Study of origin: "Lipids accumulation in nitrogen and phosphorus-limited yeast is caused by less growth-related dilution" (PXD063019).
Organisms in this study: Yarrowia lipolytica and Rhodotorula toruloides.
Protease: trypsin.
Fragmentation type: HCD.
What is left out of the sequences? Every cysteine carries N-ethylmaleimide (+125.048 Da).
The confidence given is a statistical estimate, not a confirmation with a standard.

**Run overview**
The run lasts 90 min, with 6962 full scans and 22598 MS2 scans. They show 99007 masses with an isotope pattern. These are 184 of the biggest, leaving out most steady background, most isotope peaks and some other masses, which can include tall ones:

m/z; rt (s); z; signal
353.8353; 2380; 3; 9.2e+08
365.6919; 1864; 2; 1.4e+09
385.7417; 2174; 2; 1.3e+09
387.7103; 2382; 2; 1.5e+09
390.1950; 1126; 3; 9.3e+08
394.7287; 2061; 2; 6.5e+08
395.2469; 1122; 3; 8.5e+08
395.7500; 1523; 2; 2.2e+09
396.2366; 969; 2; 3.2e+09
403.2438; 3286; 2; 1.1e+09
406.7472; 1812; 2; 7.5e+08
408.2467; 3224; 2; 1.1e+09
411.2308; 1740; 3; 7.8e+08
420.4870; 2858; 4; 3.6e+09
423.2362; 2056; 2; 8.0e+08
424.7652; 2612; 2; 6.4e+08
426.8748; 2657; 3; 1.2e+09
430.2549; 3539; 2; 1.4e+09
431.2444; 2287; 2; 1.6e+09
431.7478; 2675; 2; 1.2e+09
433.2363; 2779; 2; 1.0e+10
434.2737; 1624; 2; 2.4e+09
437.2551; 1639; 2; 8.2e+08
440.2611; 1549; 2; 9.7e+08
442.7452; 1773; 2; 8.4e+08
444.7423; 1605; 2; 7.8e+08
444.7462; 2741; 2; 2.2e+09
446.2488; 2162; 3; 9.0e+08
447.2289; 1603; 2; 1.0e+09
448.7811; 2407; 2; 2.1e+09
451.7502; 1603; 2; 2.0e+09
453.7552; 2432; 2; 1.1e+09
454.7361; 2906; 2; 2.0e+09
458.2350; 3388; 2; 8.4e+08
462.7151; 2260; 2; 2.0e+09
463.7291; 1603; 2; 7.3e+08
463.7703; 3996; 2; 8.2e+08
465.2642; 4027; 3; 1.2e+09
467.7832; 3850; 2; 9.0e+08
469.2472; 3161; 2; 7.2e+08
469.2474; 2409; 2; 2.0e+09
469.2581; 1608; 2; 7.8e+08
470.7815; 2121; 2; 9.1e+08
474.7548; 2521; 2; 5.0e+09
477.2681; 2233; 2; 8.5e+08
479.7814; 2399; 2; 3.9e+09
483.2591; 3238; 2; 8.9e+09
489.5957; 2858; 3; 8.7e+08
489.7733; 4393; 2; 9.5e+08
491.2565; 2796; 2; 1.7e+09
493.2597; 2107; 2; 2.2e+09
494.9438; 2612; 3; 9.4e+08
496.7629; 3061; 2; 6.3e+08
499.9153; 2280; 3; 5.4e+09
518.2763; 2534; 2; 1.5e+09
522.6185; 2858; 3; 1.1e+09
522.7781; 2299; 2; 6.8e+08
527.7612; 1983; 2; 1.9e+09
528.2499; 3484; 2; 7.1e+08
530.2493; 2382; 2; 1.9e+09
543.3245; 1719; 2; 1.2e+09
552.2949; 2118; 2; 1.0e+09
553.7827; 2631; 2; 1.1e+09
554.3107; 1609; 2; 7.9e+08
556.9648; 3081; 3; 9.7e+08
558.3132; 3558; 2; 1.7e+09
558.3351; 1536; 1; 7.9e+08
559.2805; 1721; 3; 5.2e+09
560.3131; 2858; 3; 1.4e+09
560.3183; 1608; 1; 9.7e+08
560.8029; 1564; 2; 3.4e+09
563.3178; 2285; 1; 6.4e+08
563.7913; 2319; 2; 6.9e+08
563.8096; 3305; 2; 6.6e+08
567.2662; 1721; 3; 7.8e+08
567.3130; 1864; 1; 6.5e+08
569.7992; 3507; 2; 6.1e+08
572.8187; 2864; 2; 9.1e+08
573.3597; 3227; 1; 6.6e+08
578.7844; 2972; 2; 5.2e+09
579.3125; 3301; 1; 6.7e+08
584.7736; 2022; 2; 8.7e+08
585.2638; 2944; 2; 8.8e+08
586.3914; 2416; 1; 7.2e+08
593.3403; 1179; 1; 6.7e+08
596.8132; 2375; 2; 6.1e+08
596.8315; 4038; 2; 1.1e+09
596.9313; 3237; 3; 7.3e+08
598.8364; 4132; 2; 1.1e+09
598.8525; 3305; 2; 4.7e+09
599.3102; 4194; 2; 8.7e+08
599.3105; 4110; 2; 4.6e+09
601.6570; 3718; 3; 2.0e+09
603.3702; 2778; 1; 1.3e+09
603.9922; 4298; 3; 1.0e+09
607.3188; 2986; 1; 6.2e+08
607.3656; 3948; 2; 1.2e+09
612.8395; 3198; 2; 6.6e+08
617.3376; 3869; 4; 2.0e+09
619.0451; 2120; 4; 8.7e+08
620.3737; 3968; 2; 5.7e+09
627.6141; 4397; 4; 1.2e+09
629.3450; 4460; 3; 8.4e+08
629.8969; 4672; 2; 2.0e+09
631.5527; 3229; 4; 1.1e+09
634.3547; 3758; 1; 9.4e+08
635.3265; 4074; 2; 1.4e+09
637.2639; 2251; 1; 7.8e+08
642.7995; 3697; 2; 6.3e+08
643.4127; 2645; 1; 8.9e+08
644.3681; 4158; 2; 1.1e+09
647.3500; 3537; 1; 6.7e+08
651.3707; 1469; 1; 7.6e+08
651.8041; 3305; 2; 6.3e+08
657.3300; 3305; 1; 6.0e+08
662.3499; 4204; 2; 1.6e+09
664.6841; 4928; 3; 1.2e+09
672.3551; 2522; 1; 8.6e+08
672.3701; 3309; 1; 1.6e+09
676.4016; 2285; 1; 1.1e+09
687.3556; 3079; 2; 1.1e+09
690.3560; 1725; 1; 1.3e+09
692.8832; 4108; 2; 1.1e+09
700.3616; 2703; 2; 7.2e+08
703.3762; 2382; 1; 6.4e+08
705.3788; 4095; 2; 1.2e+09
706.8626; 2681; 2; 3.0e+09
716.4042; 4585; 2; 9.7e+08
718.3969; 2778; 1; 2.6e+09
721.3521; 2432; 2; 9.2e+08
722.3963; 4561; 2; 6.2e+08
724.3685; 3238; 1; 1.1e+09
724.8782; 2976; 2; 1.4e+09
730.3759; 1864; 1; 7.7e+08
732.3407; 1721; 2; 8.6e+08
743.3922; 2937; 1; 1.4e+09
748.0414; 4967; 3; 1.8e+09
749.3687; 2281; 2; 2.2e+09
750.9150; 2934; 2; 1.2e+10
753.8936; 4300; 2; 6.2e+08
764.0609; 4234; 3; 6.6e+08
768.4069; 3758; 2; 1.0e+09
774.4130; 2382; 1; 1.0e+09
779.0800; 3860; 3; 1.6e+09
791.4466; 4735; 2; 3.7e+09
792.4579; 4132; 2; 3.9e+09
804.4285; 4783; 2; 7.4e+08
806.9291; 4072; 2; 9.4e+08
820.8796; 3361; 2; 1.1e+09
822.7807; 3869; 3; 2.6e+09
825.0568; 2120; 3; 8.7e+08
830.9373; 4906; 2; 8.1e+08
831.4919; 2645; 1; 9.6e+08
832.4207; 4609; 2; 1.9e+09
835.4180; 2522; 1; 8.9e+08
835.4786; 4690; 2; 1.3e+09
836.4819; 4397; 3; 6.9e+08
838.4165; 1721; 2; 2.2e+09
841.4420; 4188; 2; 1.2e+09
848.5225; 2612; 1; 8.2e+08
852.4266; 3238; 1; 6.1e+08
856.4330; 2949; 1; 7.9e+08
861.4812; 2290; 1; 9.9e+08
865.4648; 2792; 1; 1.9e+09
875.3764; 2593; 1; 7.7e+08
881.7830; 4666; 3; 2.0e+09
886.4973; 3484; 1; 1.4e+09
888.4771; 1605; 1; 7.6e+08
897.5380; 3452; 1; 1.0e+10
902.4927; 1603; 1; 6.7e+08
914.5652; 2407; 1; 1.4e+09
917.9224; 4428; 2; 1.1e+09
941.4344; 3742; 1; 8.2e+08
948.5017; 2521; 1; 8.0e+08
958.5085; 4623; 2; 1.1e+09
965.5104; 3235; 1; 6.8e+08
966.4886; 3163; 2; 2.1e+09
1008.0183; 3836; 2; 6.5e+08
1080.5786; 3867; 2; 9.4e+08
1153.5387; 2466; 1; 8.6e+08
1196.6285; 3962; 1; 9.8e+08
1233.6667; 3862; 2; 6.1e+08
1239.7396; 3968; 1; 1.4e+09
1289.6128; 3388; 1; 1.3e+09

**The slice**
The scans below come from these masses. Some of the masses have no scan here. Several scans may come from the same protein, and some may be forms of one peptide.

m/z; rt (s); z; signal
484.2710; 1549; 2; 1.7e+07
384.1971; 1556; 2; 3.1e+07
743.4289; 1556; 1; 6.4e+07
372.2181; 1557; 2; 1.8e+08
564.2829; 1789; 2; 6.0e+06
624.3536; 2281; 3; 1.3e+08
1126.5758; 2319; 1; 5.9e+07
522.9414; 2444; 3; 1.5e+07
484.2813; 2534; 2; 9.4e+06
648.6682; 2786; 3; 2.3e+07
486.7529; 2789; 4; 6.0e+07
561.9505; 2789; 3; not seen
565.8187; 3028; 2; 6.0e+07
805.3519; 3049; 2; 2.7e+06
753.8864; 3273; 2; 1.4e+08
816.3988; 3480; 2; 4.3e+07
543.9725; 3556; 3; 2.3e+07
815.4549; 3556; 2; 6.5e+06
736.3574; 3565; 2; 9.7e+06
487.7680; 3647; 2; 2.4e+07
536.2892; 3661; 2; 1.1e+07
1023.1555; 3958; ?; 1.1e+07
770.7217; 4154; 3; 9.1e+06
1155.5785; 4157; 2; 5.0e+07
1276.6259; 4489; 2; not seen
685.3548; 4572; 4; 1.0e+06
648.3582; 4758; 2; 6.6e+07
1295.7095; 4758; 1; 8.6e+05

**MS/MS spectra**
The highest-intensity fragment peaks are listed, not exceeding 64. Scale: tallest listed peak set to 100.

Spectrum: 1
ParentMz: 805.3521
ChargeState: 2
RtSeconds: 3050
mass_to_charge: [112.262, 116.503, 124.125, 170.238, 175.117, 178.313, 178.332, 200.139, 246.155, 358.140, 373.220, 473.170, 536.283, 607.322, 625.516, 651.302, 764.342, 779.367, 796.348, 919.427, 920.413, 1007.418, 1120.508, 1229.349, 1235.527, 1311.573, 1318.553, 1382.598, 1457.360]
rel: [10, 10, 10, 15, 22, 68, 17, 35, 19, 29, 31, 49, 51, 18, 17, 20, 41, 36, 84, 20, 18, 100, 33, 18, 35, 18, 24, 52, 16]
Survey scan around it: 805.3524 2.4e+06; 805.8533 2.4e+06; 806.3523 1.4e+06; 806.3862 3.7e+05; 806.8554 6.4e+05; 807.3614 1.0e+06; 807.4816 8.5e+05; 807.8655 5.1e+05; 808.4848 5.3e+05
Fragment annotation:
- 175.117: y1
- 373.220: y3
- 536.283: y4
- 651.302: y5
- 779.367: y7
- 1007.418: y8
- 1120.508: y9
- 1235.527: y10
- 1382.598: y11
- 358.140: b3-NH3
- 473.170: b4-NH3
- 200.139: a2
- 796.348: precursor-H2O++
Candidate sequences:
#1 QVM[Oxidation]DICGADYPTR [99%]

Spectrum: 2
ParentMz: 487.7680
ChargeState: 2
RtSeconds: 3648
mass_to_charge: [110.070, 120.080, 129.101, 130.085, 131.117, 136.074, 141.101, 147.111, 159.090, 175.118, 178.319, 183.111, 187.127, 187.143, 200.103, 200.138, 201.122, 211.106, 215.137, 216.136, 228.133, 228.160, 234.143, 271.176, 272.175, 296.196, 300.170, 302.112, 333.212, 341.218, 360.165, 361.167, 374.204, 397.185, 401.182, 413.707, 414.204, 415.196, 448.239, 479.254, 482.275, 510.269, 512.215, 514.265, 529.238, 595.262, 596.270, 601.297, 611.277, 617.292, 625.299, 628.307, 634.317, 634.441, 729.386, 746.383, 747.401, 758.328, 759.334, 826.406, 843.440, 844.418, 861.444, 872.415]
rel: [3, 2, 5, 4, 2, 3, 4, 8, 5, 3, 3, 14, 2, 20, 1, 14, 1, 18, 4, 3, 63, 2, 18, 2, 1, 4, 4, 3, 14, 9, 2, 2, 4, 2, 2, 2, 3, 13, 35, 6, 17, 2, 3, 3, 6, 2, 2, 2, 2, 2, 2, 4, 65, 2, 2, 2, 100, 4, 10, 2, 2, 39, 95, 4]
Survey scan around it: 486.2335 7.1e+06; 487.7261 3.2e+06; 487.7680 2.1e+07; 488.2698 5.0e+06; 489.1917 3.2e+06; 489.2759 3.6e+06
Fragment annotation:
- 147.111: y1
- 234.143: y2
- 333.212: y3
- 448.239: y4
- 634.317: y5
- 747.401: y6
- 374.204: y6++
- 861.444: y7
- 228.133: b2
- 341.218: b3
- 129.101: y1-H2O
- 130.085: y1-NH3
- 216.136: y2-H2O
- 617.292: y5-NH3
- 729.386: y6-H2O
- 843.440: y7-H2O
- 844.418: y7-NH3
- 211.106: b2-NH3
- 510.269: b4-NH3
- 625.299: b5-NH3
- 200.138: a2
- 479.254: precursor-NH3++
- 272.175: LW-CO internal
- 300.170: LW internal
- 302.112: WD internal
- 401.182: WDV internal
- 415.196: LWD internal
- 514.265: LWDV internal
- 529.238: NLWD internal
- 159.090: W immonium
Candidate sequences:
#1 INLWDVSK [99%]

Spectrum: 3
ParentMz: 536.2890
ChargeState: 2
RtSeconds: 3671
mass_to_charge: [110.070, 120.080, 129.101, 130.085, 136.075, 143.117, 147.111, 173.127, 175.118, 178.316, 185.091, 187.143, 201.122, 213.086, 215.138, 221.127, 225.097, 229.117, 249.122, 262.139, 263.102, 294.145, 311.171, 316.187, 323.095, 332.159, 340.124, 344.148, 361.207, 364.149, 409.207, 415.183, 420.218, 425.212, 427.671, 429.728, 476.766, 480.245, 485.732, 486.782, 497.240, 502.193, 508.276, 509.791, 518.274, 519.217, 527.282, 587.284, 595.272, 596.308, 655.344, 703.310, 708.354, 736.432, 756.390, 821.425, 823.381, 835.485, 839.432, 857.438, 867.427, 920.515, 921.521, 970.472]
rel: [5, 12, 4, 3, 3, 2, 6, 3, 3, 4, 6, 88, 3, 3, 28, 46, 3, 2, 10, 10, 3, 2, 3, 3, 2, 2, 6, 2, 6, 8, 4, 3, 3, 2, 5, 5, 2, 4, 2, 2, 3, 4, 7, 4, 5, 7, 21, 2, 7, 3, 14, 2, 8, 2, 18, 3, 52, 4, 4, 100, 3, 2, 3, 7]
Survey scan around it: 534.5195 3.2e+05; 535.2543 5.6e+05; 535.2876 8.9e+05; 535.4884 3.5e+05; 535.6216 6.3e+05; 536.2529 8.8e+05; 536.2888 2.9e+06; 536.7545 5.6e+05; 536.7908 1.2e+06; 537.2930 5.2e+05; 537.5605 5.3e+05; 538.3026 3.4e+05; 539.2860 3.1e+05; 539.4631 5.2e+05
Fragment annotation:
- 147.111: y1
- 262.139: y2
- 361.207: y3
- 508.276: y4
- 655.344: y5
- 756.390: y6
- 857.438: y7
- 215.138: b2
- 316.187: b3
- 129.101: y1-H2O
- 130.085: y1-NH3
- 839.432: y7-H2O
- 420.218: y7-H2O++
- 187.143: a2
- 527.282: precursor-H2O++
- 497.240: TTFF internal
- 120.080: F immonium
Candidate sequences:
#1 TLTTFFVDK [99%]
Probable second peptide in the scan: TFDLDAFDK (2+), giving b2 249.122, b3 364.149, y3 409.207, y4 480.245, y5 595.272, y6 708.354, y7 823.381

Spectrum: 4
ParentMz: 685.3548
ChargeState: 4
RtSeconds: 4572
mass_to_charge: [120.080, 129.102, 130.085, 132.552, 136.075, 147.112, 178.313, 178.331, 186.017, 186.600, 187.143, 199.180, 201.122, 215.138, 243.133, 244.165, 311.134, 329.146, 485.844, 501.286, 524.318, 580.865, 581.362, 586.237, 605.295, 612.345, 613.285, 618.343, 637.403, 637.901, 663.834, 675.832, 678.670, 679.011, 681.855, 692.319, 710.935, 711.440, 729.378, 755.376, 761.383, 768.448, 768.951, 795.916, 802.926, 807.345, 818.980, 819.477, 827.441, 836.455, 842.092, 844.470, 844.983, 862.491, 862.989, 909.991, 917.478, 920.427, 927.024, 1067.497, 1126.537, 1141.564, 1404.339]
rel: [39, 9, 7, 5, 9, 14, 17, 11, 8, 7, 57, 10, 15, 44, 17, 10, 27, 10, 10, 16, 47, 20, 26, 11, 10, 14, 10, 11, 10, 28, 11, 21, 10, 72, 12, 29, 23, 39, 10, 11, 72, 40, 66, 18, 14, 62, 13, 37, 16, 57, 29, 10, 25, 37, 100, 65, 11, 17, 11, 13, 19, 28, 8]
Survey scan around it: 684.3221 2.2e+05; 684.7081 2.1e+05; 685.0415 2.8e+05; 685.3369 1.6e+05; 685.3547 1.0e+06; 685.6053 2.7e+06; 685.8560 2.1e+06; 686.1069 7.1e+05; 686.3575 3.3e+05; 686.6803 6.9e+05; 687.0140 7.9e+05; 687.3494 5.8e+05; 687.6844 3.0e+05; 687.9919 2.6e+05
Fragment annotation:
- 147.112: y1
- 692.319: y6
- 807.345: y7
- 920.427: y8
- 1067.497: y9
- 1141.564: y20++
- 761.383: y20+++
- 842.092: y22+++
- 215.138: b2
- 836.455: b15++
- 909.991: b16++
- 129.102: y1-H2O
- 130.085: y1-NH3
- 187.143: a2
- 120.080: F immonium
Candidate sequences:
#1 TLLEPEEAHRPLLTAFLDSTENNK [90%]

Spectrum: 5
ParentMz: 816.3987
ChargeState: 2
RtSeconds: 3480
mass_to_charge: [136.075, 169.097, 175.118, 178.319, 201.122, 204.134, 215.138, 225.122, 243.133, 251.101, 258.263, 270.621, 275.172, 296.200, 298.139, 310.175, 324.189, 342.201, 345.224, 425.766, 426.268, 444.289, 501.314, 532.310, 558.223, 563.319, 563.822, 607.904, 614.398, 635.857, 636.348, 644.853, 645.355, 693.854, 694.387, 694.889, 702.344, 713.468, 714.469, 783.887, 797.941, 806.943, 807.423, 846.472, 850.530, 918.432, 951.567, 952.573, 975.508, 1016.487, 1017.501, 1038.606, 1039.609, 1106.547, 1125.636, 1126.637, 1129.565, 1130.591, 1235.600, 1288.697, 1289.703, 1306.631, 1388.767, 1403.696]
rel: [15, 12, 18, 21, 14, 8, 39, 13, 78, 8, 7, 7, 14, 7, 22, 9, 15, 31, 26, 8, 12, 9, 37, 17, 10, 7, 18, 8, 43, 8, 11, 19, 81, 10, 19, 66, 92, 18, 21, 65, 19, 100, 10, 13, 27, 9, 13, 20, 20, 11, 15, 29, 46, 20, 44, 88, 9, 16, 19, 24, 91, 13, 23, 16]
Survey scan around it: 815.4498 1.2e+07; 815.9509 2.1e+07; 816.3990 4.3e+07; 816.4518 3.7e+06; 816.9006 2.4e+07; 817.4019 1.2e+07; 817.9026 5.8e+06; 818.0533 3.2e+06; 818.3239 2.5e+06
Fragment annotation:
- 204.134: y2
- 275.172: y3
- 532.310: y6
- 846.472: y9
- 975.508: y10
- 1106.547: y11
- 1235.600: y12
- 1306.631: y13
- 1403.696: y14
- 702.344: y14++
- 201.122: a2
Candidate sequences:
#1 EVPAEMENSISGIAGK [90%]
Probable second peptide in the scan: ELVYSSTHVIGVGIR (2+), giving y1 175.118, b2 243.133, b3 342.201, y3 345.224, y5 501.314, y6 614.398, y7 713.468, y8 850.530, y10 1038.606, y11 1125.636, y12 1288.697

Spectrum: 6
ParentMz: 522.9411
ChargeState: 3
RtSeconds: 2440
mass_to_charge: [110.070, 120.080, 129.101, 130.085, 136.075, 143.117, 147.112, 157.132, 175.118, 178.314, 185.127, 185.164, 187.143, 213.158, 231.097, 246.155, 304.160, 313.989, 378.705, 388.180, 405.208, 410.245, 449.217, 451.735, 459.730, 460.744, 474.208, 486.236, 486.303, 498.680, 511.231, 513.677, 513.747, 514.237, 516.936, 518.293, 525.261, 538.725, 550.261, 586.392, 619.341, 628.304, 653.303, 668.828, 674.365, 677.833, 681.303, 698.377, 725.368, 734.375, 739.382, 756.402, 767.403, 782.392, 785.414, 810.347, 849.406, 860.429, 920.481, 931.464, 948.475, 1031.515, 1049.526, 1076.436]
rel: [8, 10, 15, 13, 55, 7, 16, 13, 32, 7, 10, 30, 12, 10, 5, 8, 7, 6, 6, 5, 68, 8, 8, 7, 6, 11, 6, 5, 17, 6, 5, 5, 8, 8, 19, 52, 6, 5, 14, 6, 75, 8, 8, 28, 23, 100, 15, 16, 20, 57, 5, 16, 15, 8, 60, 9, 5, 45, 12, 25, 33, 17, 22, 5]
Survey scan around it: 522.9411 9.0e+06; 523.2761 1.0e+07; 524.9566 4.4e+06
Fragment annotation:
- 175.118: y1
- 304.160: y2
- 405.208: y3
- 518.293: y4
- 619.341: y5
- 628.304: y10++
- 677.833: y11++
- 734.375: y12++
- 213.158: b2
- 698.377: b6
- 785.414: b7
- 948.475: b8
- 1049.526: b9
- 525.261: b9++
- 388.180: y3-NH3
- 668.828: y11-H2O++
- 725.368: y12-H2O++
- 767.403: b7-H2O
- 1031.515: b9-H2O
- 185.164: a2
- 920.481: a8
- 516.936: precursor-H2O+++
- 231.097: TE internal
- 136.075: Y immonium
Candidate sequences:
#1 VLVRDDSYTITER [99%]

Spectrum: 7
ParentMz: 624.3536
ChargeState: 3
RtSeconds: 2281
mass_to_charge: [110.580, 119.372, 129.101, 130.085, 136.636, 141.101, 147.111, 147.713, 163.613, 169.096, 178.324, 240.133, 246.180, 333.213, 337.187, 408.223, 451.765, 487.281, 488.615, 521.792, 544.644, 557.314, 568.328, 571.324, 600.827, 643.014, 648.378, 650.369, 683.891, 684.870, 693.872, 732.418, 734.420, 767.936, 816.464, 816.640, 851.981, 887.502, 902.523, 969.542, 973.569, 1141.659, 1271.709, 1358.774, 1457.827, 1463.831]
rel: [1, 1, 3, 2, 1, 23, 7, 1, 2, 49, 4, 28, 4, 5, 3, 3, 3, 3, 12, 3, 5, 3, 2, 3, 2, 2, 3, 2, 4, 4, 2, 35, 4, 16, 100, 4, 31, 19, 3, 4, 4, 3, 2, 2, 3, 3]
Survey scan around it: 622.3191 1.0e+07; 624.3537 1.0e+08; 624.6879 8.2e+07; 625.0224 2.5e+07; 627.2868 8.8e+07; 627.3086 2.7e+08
Fragment annotation:
- 147.111: y1
- 246.180: y2
- 333.213: y3
- 969.542: y11
- 648.378: y14++
- 683.891: y15++
- 1463.831: y16
- 732.418: y16++
- 767.936: y17++
- 816.464: y18++
- 544.644: y18+++
- 851.981: y19++
- 568.328: y19+++
- 887.502: y20++
- 169.096: b2
- 240.133: b3
- 337.187: b4
- 408.223: b5
- 902.523: b10
- 451.765: b10++
- 1141.659: b13
- 571.324: b13++
- 734.420: b17++
- 129.101: y1-H2O
- 130.085: y1-NH3
- 141.101: a2
Candidate sequences:
#1 PAAPAPAAVRPAAPAASASVK [99%]

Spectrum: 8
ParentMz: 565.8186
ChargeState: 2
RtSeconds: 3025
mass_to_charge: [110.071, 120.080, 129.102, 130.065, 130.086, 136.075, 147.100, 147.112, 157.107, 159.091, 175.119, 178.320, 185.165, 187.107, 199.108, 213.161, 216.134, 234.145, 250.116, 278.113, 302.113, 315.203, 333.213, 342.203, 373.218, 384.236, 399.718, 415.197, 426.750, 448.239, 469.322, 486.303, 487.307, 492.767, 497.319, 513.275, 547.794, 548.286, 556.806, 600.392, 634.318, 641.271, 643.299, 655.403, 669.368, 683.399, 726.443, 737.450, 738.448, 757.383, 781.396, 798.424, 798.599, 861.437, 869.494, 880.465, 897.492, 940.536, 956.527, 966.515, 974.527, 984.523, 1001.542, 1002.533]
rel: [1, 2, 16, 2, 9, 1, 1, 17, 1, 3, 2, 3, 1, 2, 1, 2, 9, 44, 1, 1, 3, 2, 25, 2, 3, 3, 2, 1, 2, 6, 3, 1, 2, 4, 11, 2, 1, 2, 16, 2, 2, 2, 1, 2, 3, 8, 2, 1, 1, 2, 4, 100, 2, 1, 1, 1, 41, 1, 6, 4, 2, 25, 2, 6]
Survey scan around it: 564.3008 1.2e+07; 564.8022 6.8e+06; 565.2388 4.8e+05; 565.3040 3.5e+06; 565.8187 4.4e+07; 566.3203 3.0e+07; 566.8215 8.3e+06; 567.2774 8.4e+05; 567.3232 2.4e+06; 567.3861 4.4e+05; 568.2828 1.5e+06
Compared with scan 2, the neutral mass is about 156.10 Da heavier. Recurring here: that scan's y1, y2, y3, y4, y5 and y7. Shifted by that mass: scan 2's b2 to 384.236 (b3 here), b3 to 497.319 (b4 here).
Fragment annotation:
- 147.112: y1
- 234.145: y2
- 333.213: y3
- 448.239: y4
- 634.318: y5
- 861.437: y7
- 974.527: y8
- 384.236: b3
- 497.319: b4
- 683.399: b5
- 342.203: b5++
- 798.424: b6
- 399.718: b6++
- 897.492: b7
- 984.523: b8
- 492.767: b8++
- 129.102: y1-H2O
- 130.086: y1-NH3
- 216.134: y2-H2O
- 315.203: y3-H2O
- 956.527: y8-H2O
- 781.396: b6-NH3
- 880.465: b7-NH3
- 966.515: b8-H2O
- 469.322: a4
- 655.403: a5
- 869.494: a7
- 187.107: VS internal
- 302.113: WD internal
- 415.197: LWD internal
- 159.091: W immonium
Candidate sequences:
#1 RINLWDVSK [99%]

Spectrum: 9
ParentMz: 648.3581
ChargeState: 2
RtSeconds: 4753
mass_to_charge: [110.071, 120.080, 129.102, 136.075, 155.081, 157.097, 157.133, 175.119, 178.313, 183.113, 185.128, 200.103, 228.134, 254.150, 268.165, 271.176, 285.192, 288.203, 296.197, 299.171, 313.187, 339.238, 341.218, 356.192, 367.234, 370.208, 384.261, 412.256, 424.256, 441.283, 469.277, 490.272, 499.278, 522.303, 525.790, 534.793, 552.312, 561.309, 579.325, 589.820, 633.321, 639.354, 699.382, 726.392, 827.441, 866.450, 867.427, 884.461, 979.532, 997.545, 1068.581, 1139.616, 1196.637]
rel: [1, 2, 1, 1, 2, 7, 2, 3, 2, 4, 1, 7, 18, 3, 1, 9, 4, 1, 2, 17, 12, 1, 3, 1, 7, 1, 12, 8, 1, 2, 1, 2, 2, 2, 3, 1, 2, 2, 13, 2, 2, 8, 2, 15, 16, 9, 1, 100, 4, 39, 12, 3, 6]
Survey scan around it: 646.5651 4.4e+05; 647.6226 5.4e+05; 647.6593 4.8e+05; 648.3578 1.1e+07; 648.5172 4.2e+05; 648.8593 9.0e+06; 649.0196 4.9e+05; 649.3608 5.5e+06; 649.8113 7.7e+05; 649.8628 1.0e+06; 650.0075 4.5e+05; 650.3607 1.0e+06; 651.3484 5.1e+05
Fragment annotation:
- 175.119: y1
- 288.203: y2
- 522.303: y4
- 579.325: y5
- 726.392: y6
- 827.441: y7
- 884.461: y8
- 997.545: y9
- 499.278: y9++
- 1068.581: y10
- 534.793: y10++
- 1139.616: y11
- 1196.637: y12
- 157.097: b2
- 228.134: b3
- 299.171: b4
- 412.256: b5
- 469.277: b6
- 271.176: y2-NH3
- 561.309: y5-H2O
- 866.450: y8-H2O
- 867.427: y8-NH3
- 979.532: y9-H2O
- 490.272: y9-H2O++
- 525.790: y10-H2O++
- 589.820: y12-H2O++
- 552.312: b7-H2O
- 699.382: b8-H2O
- 129.102: a2
- 384.261: a5
- 441.283: a6
- 639.354: precursor-H2O++
- 157.133: AL-CO internal
- 185.128: AL internal
- 200.103: GAA internal
- 313.187: GAAL internal
- 120.080: F immonium
Candidate sequences:
#1 VGAALGTFGSFLR [99%]

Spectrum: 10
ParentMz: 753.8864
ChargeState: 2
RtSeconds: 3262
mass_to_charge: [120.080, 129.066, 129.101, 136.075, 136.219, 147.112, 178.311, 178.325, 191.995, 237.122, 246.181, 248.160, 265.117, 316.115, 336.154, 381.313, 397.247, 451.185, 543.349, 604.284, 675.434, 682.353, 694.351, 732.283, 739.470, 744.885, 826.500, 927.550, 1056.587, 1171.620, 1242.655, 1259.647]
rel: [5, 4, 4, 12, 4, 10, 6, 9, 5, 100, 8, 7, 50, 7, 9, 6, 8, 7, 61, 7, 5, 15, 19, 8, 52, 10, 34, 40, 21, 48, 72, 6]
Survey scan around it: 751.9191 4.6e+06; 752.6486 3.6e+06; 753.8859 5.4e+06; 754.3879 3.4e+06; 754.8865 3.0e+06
Fragment annotation:
- 147.112: y1
- 246.181: y2
- 543.349: y5
- 739.470: y7
- 826.500: y8
- 927.550: y9
- 1056.587: y10
- 1171.620: y11
- 1242.655: y12
- 265.117: b2
- 336.154: b3
- 451.185: b4
- 129.101: y1-H2O
- 694.351: y13-H2O++
- 237.122: a2
- 744.885: precursor-H2O++
- 316.115: ADE internal
- 397.247: VPSI internal
- 136.075: Y immonium
Candidate sequences:
#1 TYADETSPVPSIVK [99%]

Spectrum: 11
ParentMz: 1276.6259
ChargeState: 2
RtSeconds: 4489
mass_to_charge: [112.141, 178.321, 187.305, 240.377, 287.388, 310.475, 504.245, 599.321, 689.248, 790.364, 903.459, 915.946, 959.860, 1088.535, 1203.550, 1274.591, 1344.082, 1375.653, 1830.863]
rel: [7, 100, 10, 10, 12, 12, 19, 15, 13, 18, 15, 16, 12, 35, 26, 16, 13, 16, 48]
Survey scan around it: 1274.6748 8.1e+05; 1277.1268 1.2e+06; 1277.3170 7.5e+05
Fragment annotation:
- 790.364: y9
- 903.459: y10
- 1088.535: y13
- 1203.550: y14
- 1274.591: y15
- 1375.653: y16
- 1830.863: y21
- 915.946: y21++
- 504.245: b5-H2O
Candidate sequences:
#1 SFSSILSPSLSATAN[Deamidated]GGALGEANGASGK [90%]

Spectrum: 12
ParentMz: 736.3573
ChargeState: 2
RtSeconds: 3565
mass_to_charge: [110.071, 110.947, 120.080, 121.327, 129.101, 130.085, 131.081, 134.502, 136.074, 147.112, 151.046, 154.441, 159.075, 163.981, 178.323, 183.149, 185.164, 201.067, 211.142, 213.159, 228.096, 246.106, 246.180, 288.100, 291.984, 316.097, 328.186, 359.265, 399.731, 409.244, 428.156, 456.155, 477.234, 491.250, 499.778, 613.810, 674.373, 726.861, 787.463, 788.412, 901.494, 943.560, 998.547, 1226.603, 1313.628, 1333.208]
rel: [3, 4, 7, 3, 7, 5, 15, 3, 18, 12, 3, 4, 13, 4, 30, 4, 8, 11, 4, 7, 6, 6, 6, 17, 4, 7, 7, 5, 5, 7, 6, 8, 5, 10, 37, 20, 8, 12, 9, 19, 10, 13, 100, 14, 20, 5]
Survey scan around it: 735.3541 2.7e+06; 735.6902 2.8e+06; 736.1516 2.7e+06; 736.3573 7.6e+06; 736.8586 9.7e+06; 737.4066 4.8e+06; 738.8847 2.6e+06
Fragment annotation:
- 147.112: y1
- 246.180: y2
- 359.265: y3
- 674.373: y6
- 788.412: y7
- 901.494: y8
- 998.547: y9
- 499.778: y9++
- 1226.603: y10
- 613.810: y10++
- 1313.628: y11
- 159.075: b2
- 246.106: b3
- 129.101: y1-H2O
- 130.085: y1-NH3
- 228.096: b3-H2O
- 456.155: b4-H2O
- 131.081: a2
- 183.149: PL-CO internal
- 185.164: LV-CO internal
- 211.142: PL internal
- 213.159: LV internal
- 288.100: SC-CO internal
- 316.097: SC internal
Candidate sequences:
#1 SASCPLNEGELVK [99%]

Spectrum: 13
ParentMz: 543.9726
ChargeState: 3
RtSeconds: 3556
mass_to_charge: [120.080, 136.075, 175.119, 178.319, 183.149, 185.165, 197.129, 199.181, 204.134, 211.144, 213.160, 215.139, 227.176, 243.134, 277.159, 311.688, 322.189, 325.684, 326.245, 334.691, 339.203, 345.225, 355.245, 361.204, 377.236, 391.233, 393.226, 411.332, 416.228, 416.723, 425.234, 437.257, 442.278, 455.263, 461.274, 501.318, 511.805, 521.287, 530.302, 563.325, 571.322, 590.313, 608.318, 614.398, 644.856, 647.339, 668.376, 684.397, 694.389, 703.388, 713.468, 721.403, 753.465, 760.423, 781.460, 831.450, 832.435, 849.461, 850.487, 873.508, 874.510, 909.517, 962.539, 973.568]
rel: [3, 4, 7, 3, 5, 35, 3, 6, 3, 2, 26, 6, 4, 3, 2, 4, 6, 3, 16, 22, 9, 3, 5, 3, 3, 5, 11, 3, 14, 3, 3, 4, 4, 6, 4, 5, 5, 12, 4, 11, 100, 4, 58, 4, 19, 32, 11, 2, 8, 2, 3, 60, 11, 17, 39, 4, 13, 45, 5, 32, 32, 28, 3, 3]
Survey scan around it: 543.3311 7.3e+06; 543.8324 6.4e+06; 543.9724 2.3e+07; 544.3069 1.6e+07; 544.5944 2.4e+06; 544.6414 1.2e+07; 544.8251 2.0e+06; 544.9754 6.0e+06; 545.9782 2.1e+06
Fragment annotation:
- 175.119: y1
- 322.189: y2
- 393.226: y3
- 521.287: y4
- 608.318: y5
- 721.403: y6
- 361.204: y6++
- 849.461: y7
- 425.234: y7++
- 962.539: y8
- 530.302: y9++
- 355.245: b3
- 442.278: b4
- 571.322: b5
- 668.376: b6
- 334.691: b6++
- 781.460: b7
- 391.233: b7++
- 909.517: b8
- 455.263: b8++
- 511.805: b9++
- 703.388: y6-H2O
- 831.450: y7-H2O
- 832.435: y7-NH3
- 416.228: y7-H2O++
- 416.723: y7-NH3++
- 120.080: b2-NH3++
- 277.159: b5-H2O++
- 325.684: b6-H2O++
- 753.465: a7
- 183.149: PL-CO internal
- 211.144: PL internal
- 339.203: PLQ internal
Candidate sequences:
#1 RVVSEPLQLSQAFR [99%]
Probable second peptide in the scan: LVLLGESAVGK (2+), giving y2 204.134, b2 213.160, b3 326.245, y5 461.274, y6 590.313, y7 647.339, y8 760.423, y9 873.508

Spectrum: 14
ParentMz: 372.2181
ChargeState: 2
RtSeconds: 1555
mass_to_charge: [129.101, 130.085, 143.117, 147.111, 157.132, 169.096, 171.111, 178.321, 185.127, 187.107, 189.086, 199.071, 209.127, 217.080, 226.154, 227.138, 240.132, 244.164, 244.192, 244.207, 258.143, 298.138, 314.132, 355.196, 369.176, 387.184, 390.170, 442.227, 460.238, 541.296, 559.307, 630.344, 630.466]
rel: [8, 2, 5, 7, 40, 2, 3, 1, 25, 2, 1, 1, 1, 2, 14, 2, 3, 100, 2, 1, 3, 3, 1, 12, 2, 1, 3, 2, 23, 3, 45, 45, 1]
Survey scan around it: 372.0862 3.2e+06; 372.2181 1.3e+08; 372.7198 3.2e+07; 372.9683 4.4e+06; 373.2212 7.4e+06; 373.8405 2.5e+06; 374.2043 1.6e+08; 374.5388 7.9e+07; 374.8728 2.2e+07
Fragment annotation:
- 147.111: y1
- 244.164: y2
- 460.238: y4
- 559.307: y5
- 630.344: y6
- 185.127: b2
- 129.101: y1-H2O
- 130.085: y1-NH3
- 226.154: y2-H2O
- 227.138: y2-NH3
- 355.196: y3-H2O
- 442.227: y4-H2O
- 541.296: y5-H2O
- 157.132: a2
- 143.117: AV-CO internal
- 169.096: VS-H2O internal
- 171.111: AV internal
- 187.107: VS internal
- 189.086: SE-CO internal
- 199.071: SE-H2O internal
- 217.080: SE internal
- 240.132: AVS-H2O internal
- 258.143: AVS internal
- 314.132: SEP internal
- 387.184: AVSE internal
Candidate sequences:
#1 LAVSEPK [99%]

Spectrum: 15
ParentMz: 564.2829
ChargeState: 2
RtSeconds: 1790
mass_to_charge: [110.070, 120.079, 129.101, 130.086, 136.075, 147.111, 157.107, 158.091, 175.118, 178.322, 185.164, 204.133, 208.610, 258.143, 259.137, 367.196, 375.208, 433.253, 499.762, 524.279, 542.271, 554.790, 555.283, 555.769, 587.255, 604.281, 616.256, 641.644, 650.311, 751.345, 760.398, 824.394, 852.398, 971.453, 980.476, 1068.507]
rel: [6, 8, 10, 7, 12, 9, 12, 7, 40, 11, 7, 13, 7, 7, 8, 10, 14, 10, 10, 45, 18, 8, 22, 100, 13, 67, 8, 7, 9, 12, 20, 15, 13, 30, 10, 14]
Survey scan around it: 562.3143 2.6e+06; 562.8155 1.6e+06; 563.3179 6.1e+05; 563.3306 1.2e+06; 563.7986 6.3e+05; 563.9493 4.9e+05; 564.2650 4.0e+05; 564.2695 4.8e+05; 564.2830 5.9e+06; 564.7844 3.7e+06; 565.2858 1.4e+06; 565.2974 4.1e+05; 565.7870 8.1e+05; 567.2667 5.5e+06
Fragment annotation:
- 175.118: y1
- 524.279: y4
- 824.394: y7
- 971.453: y8
- 375.208: b3
- 604.281: b5
- 751.345: b6
- 852.398: b7
- 157.107: y1-H2O
- 158.091: y1-NH3
- 259.137: y2-NH3
- 587.255: b5-NH3
- 555.283: precursor-H2O++
- 555.769: precursor-NH3++
- 120.079: F immonium
Candidate sequences:
#1 RFANDFTTR [99%]

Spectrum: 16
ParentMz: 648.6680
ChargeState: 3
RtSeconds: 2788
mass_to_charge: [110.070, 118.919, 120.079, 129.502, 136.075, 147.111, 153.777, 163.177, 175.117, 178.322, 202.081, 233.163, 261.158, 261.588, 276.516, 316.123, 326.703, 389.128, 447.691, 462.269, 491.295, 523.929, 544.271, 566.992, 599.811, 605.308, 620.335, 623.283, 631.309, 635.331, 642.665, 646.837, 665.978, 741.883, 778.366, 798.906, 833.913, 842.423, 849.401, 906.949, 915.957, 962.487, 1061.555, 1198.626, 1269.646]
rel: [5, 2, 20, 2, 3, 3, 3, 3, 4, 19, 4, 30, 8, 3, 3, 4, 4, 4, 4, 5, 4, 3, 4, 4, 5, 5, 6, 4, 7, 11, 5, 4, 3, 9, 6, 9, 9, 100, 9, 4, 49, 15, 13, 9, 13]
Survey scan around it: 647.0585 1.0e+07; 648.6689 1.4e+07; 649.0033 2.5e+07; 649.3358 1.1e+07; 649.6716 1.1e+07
Fragment annotation:
- 147.111: y1
- 491.295: y4
- 620.335: y5
- 849.401: y7
- 962.487: y8
- 1061.555: y9
- 1198.626: y10
- 599.811: y10++
- 1269.646: y11
- 635.331: y11++
- 741.883: y13++
- 798.906: y14++
- 842.423: y15++
- 915.957: y16++
- 261.158: b2
- 833.913: y15-NH3++
- 906.949: y16-H2O++
- 233.163: a2
- 642.665: precursor-H2O+++
- 202.081: SN internal
- 316.123: SNN internal
- 110.070: H immonium
- 120.079: F immonium
Candidate sequences:
#1 IFSNNVAHVLNDETSRK [99%]

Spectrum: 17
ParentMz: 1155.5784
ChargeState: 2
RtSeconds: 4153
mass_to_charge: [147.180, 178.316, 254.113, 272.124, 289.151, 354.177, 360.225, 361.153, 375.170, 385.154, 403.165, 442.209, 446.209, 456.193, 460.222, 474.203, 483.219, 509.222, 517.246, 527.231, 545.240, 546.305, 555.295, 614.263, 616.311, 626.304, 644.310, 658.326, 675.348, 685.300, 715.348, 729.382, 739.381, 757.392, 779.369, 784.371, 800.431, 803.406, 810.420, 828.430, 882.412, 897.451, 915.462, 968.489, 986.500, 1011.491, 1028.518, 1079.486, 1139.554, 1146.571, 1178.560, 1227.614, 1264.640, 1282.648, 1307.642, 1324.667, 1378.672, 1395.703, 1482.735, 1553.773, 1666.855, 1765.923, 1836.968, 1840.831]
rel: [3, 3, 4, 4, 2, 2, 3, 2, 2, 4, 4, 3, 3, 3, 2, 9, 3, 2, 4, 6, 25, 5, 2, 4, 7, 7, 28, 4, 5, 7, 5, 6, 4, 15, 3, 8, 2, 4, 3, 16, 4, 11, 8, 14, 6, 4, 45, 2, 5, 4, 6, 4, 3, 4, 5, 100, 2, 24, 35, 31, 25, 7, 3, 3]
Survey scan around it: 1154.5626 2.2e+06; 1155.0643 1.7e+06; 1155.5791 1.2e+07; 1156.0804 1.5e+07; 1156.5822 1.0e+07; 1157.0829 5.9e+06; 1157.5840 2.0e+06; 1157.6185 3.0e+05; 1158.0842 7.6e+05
Fragment annotation:
- 360.225: y3
- 546.305: y4
- 675.348: y5
- 803.406: y6
- 1028.518: y8
- 1227.614: y10
- 1324.667: y11
- 1395.703: y12
- 1482.735: y13
- 1553.773: y14
- 1666.855: y15
- 1765.923: y16
- 1836.968: y17
- 272.124: b3
- 403.165: b4
- 474.203: b5
- 545.240: b6
- 644.310: b7
- 757.392: b8
- 828.430: b9
- 915.462: b10
- 986.500: b11
- 1282.648: b14
- 658.326: y5-NH3
- 1011.491: y8-NH3
- 1139.554: y9-NH3
- 1307.642: y11-NH3
- 1378.672: y12-NH3
- 254.113: b3-H2O
- 385.154: b4-H2O
- 456.193: b5-H2O
- 527.231: b6-H2O
- 626.304: b7-H2O
- 739.381: b8-H2O
- 810.420: b9-H2O
- 897.451: b10-H2O
- 968.489: b11-H2O
- 1264.640: b14-H2O
- 375.170: a4
- 446.209: a5
- 517.246: a6
- 616.311: a7
- 800.431: a9
- 1146.571: precursor-H2O++
- 354.177: QPQ internal
- 361.153: SMAA internal
- 483.219: PQQE internal
Candidate sequences:
#1 PSSMAAVLASAPAQPQQEWNVK [99%]

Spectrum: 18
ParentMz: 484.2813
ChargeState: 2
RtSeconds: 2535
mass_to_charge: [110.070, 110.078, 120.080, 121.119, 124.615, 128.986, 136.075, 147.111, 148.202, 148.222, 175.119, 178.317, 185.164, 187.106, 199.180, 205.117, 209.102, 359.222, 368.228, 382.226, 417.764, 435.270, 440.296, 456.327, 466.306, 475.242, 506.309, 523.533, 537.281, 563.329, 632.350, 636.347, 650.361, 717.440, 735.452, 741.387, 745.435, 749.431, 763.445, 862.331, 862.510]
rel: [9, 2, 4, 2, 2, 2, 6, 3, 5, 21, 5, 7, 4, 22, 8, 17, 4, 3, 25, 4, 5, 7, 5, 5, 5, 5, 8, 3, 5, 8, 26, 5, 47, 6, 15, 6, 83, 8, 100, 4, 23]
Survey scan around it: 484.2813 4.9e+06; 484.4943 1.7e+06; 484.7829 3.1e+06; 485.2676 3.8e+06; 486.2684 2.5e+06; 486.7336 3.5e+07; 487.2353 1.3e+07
Fragment annotation:
- 205.117: y2
- 741.387: y8
- 435.270: b4
- 506.309: b5
- 563.329: b6
- 650.361: b7
- 763.445: b8
- 382.226: b8++
- 862.510: b9
- 187.106: y2-H2O
- 632.350: b7-H2O
- 745.435: b8-H2O
- 199.180: a2
- 735.452: a8
- 209.102: AH internal
- 110.070: H immonium
Candidate sequences:
#1 LIAHAGSLVS [99%]

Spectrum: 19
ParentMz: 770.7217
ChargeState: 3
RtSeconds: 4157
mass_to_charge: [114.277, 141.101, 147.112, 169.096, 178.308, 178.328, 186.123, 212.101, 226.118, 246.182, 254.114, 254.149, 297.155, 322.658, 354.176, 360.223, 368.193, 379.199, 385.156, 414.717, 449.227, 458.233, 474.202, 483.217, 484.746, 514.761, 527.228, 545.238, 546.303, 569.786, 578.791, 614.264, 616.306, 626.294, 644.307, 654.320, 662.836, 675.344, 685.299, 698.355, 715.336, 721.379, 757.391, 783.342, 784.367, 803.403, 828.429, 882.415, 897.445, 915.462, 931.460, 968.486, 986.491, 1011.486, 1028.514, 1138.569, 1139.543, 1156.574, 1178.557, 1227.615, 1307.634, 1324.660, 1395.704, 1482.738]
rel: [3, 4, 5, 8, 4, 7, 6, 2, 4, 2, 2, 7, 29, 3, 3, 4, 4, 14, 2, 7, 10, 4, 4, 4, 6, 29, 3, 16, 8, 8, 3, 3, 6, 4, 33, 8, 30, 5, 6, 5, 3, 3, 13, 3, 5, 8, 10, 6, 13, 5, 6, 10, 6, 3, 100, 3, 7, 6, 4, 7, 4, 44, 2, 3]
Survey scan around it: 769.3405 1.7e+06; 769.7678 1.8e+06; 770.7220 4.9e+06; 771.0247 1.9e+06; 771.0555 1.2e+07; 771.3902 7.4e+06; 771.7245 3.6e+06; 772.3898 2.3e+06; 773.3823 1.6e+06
The same neutral mass as scan 17, in a different charge state and at about the same time. Shared peaks include that scan's y4, y5, y6, y8, y10, y11, y12 and y13.
Fragment annotation:
- 147.112: y1
- 246.182: y2
- 360.223: y3
- 546.303: y4
- 675.344: y5
- 803.403: y6
- 931.460: y7
- 1028.514: y8
- 514.761: y8++
- 1156.574: y9
- 578.791: y9++
- 1227.615: y10
- 1324.660: y11
- 662.836: y11++
- 1395.704: y12
- 698.355: y12++
- 1482.738: y13
- 474.202: b5
- 545.238: b6
- 644.307: b7
- 757.391: b8
- 828.429: b9
- 915.462: b10
- 986.491: b11
- 1011.486: y8-NH3
- 1138.569: y9-H2O
- 1139.543: y9-NH3
- 569.786: y9-H2O++
- 1307.634: y11-NH3
- 654.320: y11-NH3++
- 254.114: b3-H2O
- 385.156: b4-H2O
- 527.228: b6-H2O
- 626.294: b7-H2O
- 897.445: b10-H2O
- 968.486: b11-H2O
- 141.101: AP-CO internal
- 169.096: AP internal
- 226.118: QP internal
- 297.155: PAQ internal
- 354.176: QPQ internal
- 368.193: APAQ internal
- 483.217: PQQE internal
- 783.342: PQQEWN internal
Candidate sequences:
#1 PSSMAAVLASAPAQPQQEWNVK [99%]

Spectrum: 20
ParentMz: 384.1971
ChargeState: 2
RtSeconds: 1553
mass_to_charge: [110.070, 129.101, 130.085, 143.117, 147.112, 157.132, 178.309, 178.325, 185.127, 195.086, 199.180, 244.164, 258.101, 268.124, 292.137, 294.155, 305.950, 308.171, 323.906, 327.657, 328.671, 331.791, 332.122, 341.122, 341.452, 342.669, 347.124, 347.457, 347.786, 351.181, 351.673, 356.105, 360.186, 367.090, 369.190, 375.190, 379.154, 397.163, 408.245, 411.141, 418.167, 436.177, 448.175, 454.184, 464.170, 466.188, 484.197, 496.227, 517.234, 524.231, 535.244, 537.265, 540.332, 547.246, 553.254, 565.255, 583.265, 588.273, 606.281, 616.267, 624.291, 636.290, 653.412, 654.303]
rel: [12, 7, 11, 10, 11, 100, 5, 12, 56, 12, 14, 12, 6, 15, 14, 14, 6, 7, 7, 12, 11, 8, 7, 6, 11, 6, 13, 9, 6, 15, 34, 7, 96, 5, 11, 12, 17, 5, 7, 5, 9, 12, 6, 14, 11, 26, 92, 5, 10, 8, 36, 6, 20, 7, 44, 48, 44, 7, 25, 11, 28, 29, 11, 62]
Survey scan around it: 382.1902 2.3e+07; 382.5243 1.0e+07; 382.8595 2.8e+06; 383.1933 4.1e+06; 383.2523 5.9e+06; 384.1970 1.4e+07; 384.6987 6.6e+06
Against scan 14, the neutral mass is about 23.96 Da heavier. Recurring here: scan 14's b2, y1 and y2. Moved by the same mass: scan 14's y4 to 484.197, y5 to 583.265, y6 to 654.303.
Fragment annotation:
- 147.112: y1
- 244.164: y2
- 397.163: y3
- 484.197: y4
- 583.265: y5
- 292.137: y5++
- 654.303: y6
- 327.657: y6++
- 185.127: b2
- 524.231: b5
- 129.101: y1-H2O
- 130.085: y1-NH3
- 379.154: y3-H2O
- 466.188: y4-H2O
- 565.255: y5-H2O
- 636.290: y6-H2O
- 157.132: a2
- 375.190: precursor-H2O++
Candidate sequences:
#1 LAVSEPK plus an aluminium ion in place of three protons (+23.958 Da), site not determined [90%]

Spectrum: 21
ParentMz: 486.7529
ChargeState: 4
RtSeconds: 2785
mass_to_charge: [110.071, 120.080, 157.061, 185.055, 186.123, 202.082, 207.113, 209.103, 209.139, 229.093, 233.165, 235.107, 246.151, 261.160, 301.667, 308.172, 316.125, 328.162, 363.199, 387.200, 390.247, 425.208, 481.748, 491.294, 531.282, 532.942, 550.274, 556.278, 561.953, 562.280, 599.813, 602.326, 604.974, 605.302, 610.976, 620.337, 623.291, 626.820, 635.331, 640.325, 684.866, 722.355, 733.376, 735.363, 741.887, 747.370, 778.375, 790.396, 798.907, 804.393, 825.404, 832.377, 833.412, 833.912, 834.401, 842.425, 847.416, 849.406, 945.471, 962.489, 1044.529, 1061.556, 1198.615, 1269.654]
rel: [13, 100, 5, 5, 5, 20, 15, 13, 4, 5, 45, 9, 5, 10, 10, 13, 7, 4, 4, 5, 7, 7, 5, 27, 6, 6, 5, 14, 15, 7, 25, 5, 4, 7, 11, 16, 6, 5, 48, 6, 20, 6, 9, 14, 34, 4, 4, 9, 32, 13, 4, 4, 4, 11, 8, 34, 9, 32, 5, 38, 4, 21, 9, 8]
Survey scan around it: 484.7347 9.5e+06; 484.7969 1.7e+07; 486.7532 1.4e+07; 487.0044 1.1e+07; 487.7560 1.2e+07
The same neutral mass as scan 16, at another charge and at about the same time. The peaks in common include that scan's y9, y10, y10++, y11, y11++, y13++, y14++ and y15++.
Fragment annotation:
- 390.247: y3
- 491.294: y4
- 246.151: y4++
- 620.337: y5
- 735.363: y6
- 849.406: y7
- 425.208: y7++
- 962.489: y8
- 481.748: y8++
- 1061.556: y9
- 531.282: y9++
- 1198.615: y10
- 599.813: y10++
- 1269.654: y11
- 635.331: y11++
- 684.866: y12++
- 741.887: y13++
- 798.907: y14++
- 532.942: y14+++
- 842.425: y15++
- 561.953: y15+++
- 610.976: y16+++
- 261.160: b2
- 602.326: y5-H2O
- 301.667: y5-H2O++
- 832.377: y7-NH3
- 945.471: y8-NH3
- 1044.529: y9-NH3
- 626.820: y11-NH3++
- 733.376: y13-NH3++
- 790.396: y14-NH3++
- 833.412: y15-H2O++
- 833.912: y15-NH3++
- 233.165: a2
- 202.082: SN internal
- 207.113: FS-CO internal
- 209.103: AH internal
- 229.093: NN internal
- 235.107: FS internal
- 308.172: VAH internal
- 316.125: SNN internal
- 328.162: NNV internal
- 110.071: H immonium
- 120.080: F immonium
Candidate sequences:
#1 IFSNNVAHVLNDETSRK [99%]

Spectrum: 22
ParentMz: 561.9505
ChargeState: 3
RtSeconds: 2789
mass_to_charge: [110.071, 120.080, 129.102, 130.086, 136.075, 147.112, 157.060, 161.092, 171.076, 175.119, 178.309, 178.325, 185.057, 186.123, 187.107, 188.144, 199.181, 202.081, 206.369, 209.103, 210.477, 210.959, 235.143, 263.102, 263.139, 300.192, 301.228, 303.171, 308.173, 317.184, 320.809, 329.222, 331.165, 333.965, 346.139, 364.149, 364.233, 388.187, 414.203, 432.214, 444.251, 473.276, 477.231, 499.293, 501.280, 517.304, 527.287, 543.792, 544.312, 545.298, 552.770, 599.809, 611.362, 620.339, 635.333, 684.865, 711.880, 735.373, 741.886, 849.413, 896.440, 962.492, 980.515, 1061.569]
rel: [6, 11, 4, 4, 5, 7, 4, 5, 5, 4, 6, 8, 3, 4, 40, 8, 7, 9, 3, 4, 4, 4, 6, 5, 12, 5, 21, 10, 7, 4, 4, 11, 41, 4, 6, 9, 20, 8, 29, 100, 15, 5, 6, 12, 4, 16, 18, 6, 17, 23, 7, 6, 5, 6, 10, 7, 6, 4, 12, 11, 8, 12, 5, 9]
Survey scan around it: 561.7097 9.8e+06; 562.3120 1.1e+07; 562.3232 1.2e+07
Compared with scan 16, this peptide measures about 260.15 Da lighter. Shared peaks include that scan's y1, y5, y7, y8, y9, y10++, y11++ and y13++.
Fragment annotation:
- 147.112: y1
- 620.339: y5
- 735.373: y6
- 849.413: y7
- 962.492: y8
- 1061.569: y9
- 599.809: y10++
- 635.333: y11++
- 684.865: y12++
- 741.886: y13++
- 202.081: b2
- 129.102: y1-H2O
- 130.086: y1-NH3
- 473.276: y4-H2O
- 185.057: b2-NH3
- 110.071: H immonium
Candidate sequences:
#1 SNNVAHVLNDETSRK [99%]

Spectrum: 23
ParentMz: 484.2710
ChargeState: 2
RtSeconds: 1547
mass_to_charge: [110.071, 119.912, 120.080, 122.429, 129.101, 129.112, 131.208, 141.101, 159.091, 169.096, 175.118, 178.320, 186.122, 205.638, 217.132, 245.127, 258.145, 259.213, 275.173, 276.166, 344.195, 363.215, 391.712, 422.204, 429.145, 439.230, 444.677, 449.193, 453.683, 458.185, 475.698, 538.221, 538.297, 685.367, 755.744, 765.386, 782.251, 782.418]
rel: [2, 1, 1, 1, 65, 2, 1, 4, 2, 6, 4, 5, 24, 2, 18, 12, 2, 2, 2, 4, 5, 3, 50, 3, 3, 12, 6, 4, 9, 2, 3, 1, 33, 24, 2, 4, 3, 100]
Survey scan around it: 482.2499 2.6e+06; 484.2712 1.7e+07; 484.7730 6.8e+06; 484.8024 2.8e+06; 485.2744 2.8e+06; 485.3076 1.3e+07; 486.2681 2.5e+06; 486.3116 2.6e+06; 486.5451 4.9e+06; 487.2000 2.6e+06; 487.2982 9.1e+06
Fragment annotation:
- 175.118: y1
- 276.166: y2
- 439.230: y3
- 538.297: y4
- 685.367: y5
- 782.418: y6
- 391.712: y6++
- 186.122: b2
- 422.204: y3-NH3
- 765.386: y6-NH3
- 169.096: b2-NH3
- 217.132: PF-CO internal
- 245.127: PF internal
- 344.195: PFV internal
- 120.080: F immonium
- 129.112: R immonium
Candidate sequences:
#1 GKPFVYTR [99%]

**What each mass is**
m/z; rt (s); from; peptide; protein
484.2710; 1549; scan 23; GKPFVYTR; BY PROTMAP: gi|472585966|gb|EMS23508.1| GYF domain containing protein [Rhodosporidium toruloides NP11] gi|647395636|emb|CDR37217.1| RHTO0S02e12134g1_1 [Rhodosporidium toruloides] (A0A0K3CDT5)
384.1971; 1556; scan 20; LAVSEPK with an aluminium ion in place of three protons (+23.958 Da) (unlocalised); Nucleolar protein 58 (A0A2T0AJG6)
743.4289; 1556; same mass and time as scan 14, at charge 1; LAVSEPK; Nucleolar protein 58 (A0A2T0AJG6)
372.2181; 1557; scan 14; LAVSEPK; Nucleolar protein 58 (A0A2T0AJG6)
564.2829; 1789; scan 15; RFANDFTTR; BY PROTMAP: gi|472585966|gb|EMS23508.1| GYF domain containing protein [Rhodosporidium toruloides NP11] gi|647395636|emb|CDR37217.1| RHTO0S02e12134g1_1 [Rhodosporidium toruloides] (A0A0K3CDT5)
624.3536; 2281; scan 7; PAAPAPAAVRPAAPAASASVK; BY PROTMAP: gi|472585966|gb|EMS23508.1| GYF domain containing protein [Rhodosporidium toruloides NP11] gi|647395636|emb|CDR37217.1| RHTO0S02e12134g1_1 [Rhodosporidium toruloides] (A0A0K3CDT5)
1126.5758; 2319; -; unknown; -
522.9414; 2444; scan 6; VLVRDDSYTITER; Methyltransferase type 11 (A0A2T0A711)
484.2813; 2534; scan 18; LIAHAGSLVS; Nucleolar protein 58 (A0A2T0AJG6)
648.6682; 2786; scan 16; IFSNNVAHVLNDETSRK; Pre-mRNA-splicing factor 18 (A0A2S9ZXU8)
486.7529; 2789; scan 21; IFSNNVAHVLNDETSRK; Pre-mRNA-splicing factor 18 (A0A2S9ZXU8)
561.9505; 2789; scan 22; SNNVAHVLNDETSRK; Pre-mRNA-splicing factor 18 (A0A2S9ZXU8)
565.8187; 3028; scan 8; RINLWDVSK; RHTO0S03e11672g1_1 (A0A061AM70)
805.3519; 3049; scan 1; QVM[Oxidation]DICGADYPTR; NADH:ubiquinone oxidoreductase 30kDa subunit domain-containing protein (A0A2S9ZWC2)
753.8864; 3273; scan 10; TYADETSPVPSIVK; NADH:ubiquinone oxidoreductase 30kDa subunit domain-containing protein (A0A2S9ZWC2)
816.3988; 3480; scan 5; EVPAEMENSISGIAGK; MMS19 nucleotide excision repair protein (A0A2T0AJE4)
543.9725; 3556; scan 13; RVVSEPLQLSQAFR; NADH:ubiquinone oxidoreductase 30kDa subunit domain-containing protein (A0A2S9ZWC2)
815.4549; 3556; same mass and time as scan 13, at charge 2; RVVSEPLQLSQAFR; NADH:ubiquinone oxidoreductase 30kDa subunit domain-containing protein (A0A2S9ZWC2)
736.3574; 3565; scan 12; SASCPLNEGELVK; Methyltransferase type 11 (A0A2T0A711)
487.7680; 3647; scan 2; INLWDVSK; RHTO0S03e11672g1_1 (A0A061AM70)
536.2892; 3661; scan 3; TLTTFFVDK; MMS19 nucleotide excision repair protein (A0A2T0AJE4)
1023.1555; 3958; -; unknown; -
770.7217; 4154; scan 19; PSSMAAVLASAPAQPQQEWNVK; BY PROTMAP: gi|472585966|gb|EMS23508.1| GYF domain containing protein [Rhodosporidium toruloides NP11] gi|647395636|emb|CDR37217.1| RHTO0S02e12134g1_1 [Rhodosporidium toruloides] (A0A0K3CDT5)
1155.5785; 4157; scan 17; PSSMAAVLASAPAQPQQEWNVK; BY PROTMAP: gi|472585966|gb|EMS23508.1| GYF domain containing protein [Rhodosporidium toruloides NP11] gi|647395636|emb|CDR37217.1| RHTO0S02e12134g1_1 [Rhodosporidium toruloides] (A0A0K3CDT5)
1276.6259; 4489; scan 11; SFSSILSPSLSATAN[Deamidated]GGALGEANGASGK; BY PROTMAP: gi|472585966|gb|EMS23508.1| GYF domain containing protein [Rhodosporidium toruloides NP11] gi|647395636|emb|CDR37217.1| RHTO0S02e12134g1_1 [Rhodosporidium toruloides] (A0A0K3CDT5)
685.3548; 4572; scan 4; TLLEPEEAHRPLLTAFLDSTENNK; Methyltransferase type 11 (A0A2T0A711)
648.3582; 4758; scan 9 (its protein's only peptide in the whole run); VGAALGTFGSFLR; Defective in cullin neddylation protein (A0A0K3CGL8) (rests on one peptide)
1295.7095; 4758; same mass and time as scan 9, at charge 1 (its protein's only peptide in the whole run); VGAALGTFGSFLR; Defective in cullin neddylation protein (A0A0K3CGL8) (rests on one peptide)

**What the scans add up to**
- Scans 1, 10 and 13: 3 peptides of NADH:ubiquinone oxidoreductase 30kDa subunit domain-containing protein (AAT19DRAFT_11702, A0A2S9ZWC2). These scans cover residues 123-135, 158-171 and 231-244 of its 289 residues.
- Scans 2 and 8: 2 peptides of RHTO0S03e11672g1_1 (RHTO0S_03e11672g, A0A061AM70). These scans cover residues 342-350 of its 422 residues.
- Scans 3 and 5: 2 peptides of MMS19 nucleotide excision repair protein (AAT19DRAFT_9182, A0A2T0AJE4). These scans cover residues 85-93 and 985-1000 of its 1082 residues.
- Scans 4, 6 and 12: 3 peptides of Methyltransferase type 11 (AAT19DRAFT_15273, A0A2T0A711). These scans cover residues 97-109, 234-246 and 931-954 of its 1344 residues.
- Scans 7, 11, 15, 17, 19 and 23: 5 peptides of BY PROTMAP: gi|472585966|gb|EMS23508.1| GYF domain containing protein [Rhodosporidium toruloides NP11] gi|647395636|emb|CDR37217.1| RHTO0S02e12134g1_1 [Rhodosporidium toruloides] (FGENESH: predicted gene_5.163, A0A0K3CDT5). These scans cover residues 90-125, 1052-1072, 1153-1161 and 1186-1207 of its 1217 residues.
- Scans 14, 18 and 20: 2 peptides of Nucleolar protein 58 (AAT19DRAFT_9225, A0A2T0AJG6). These scans cover residues 96-102 and 307-316 of its 553 residues.
- Scans 16, 21 and 22: 2 peptides of Pre-mRNA-splicing factor 18 (AAT19DRAFT_11316, A0A2S9ZXU8). These scans cover residues 364-380 of its 426 residues.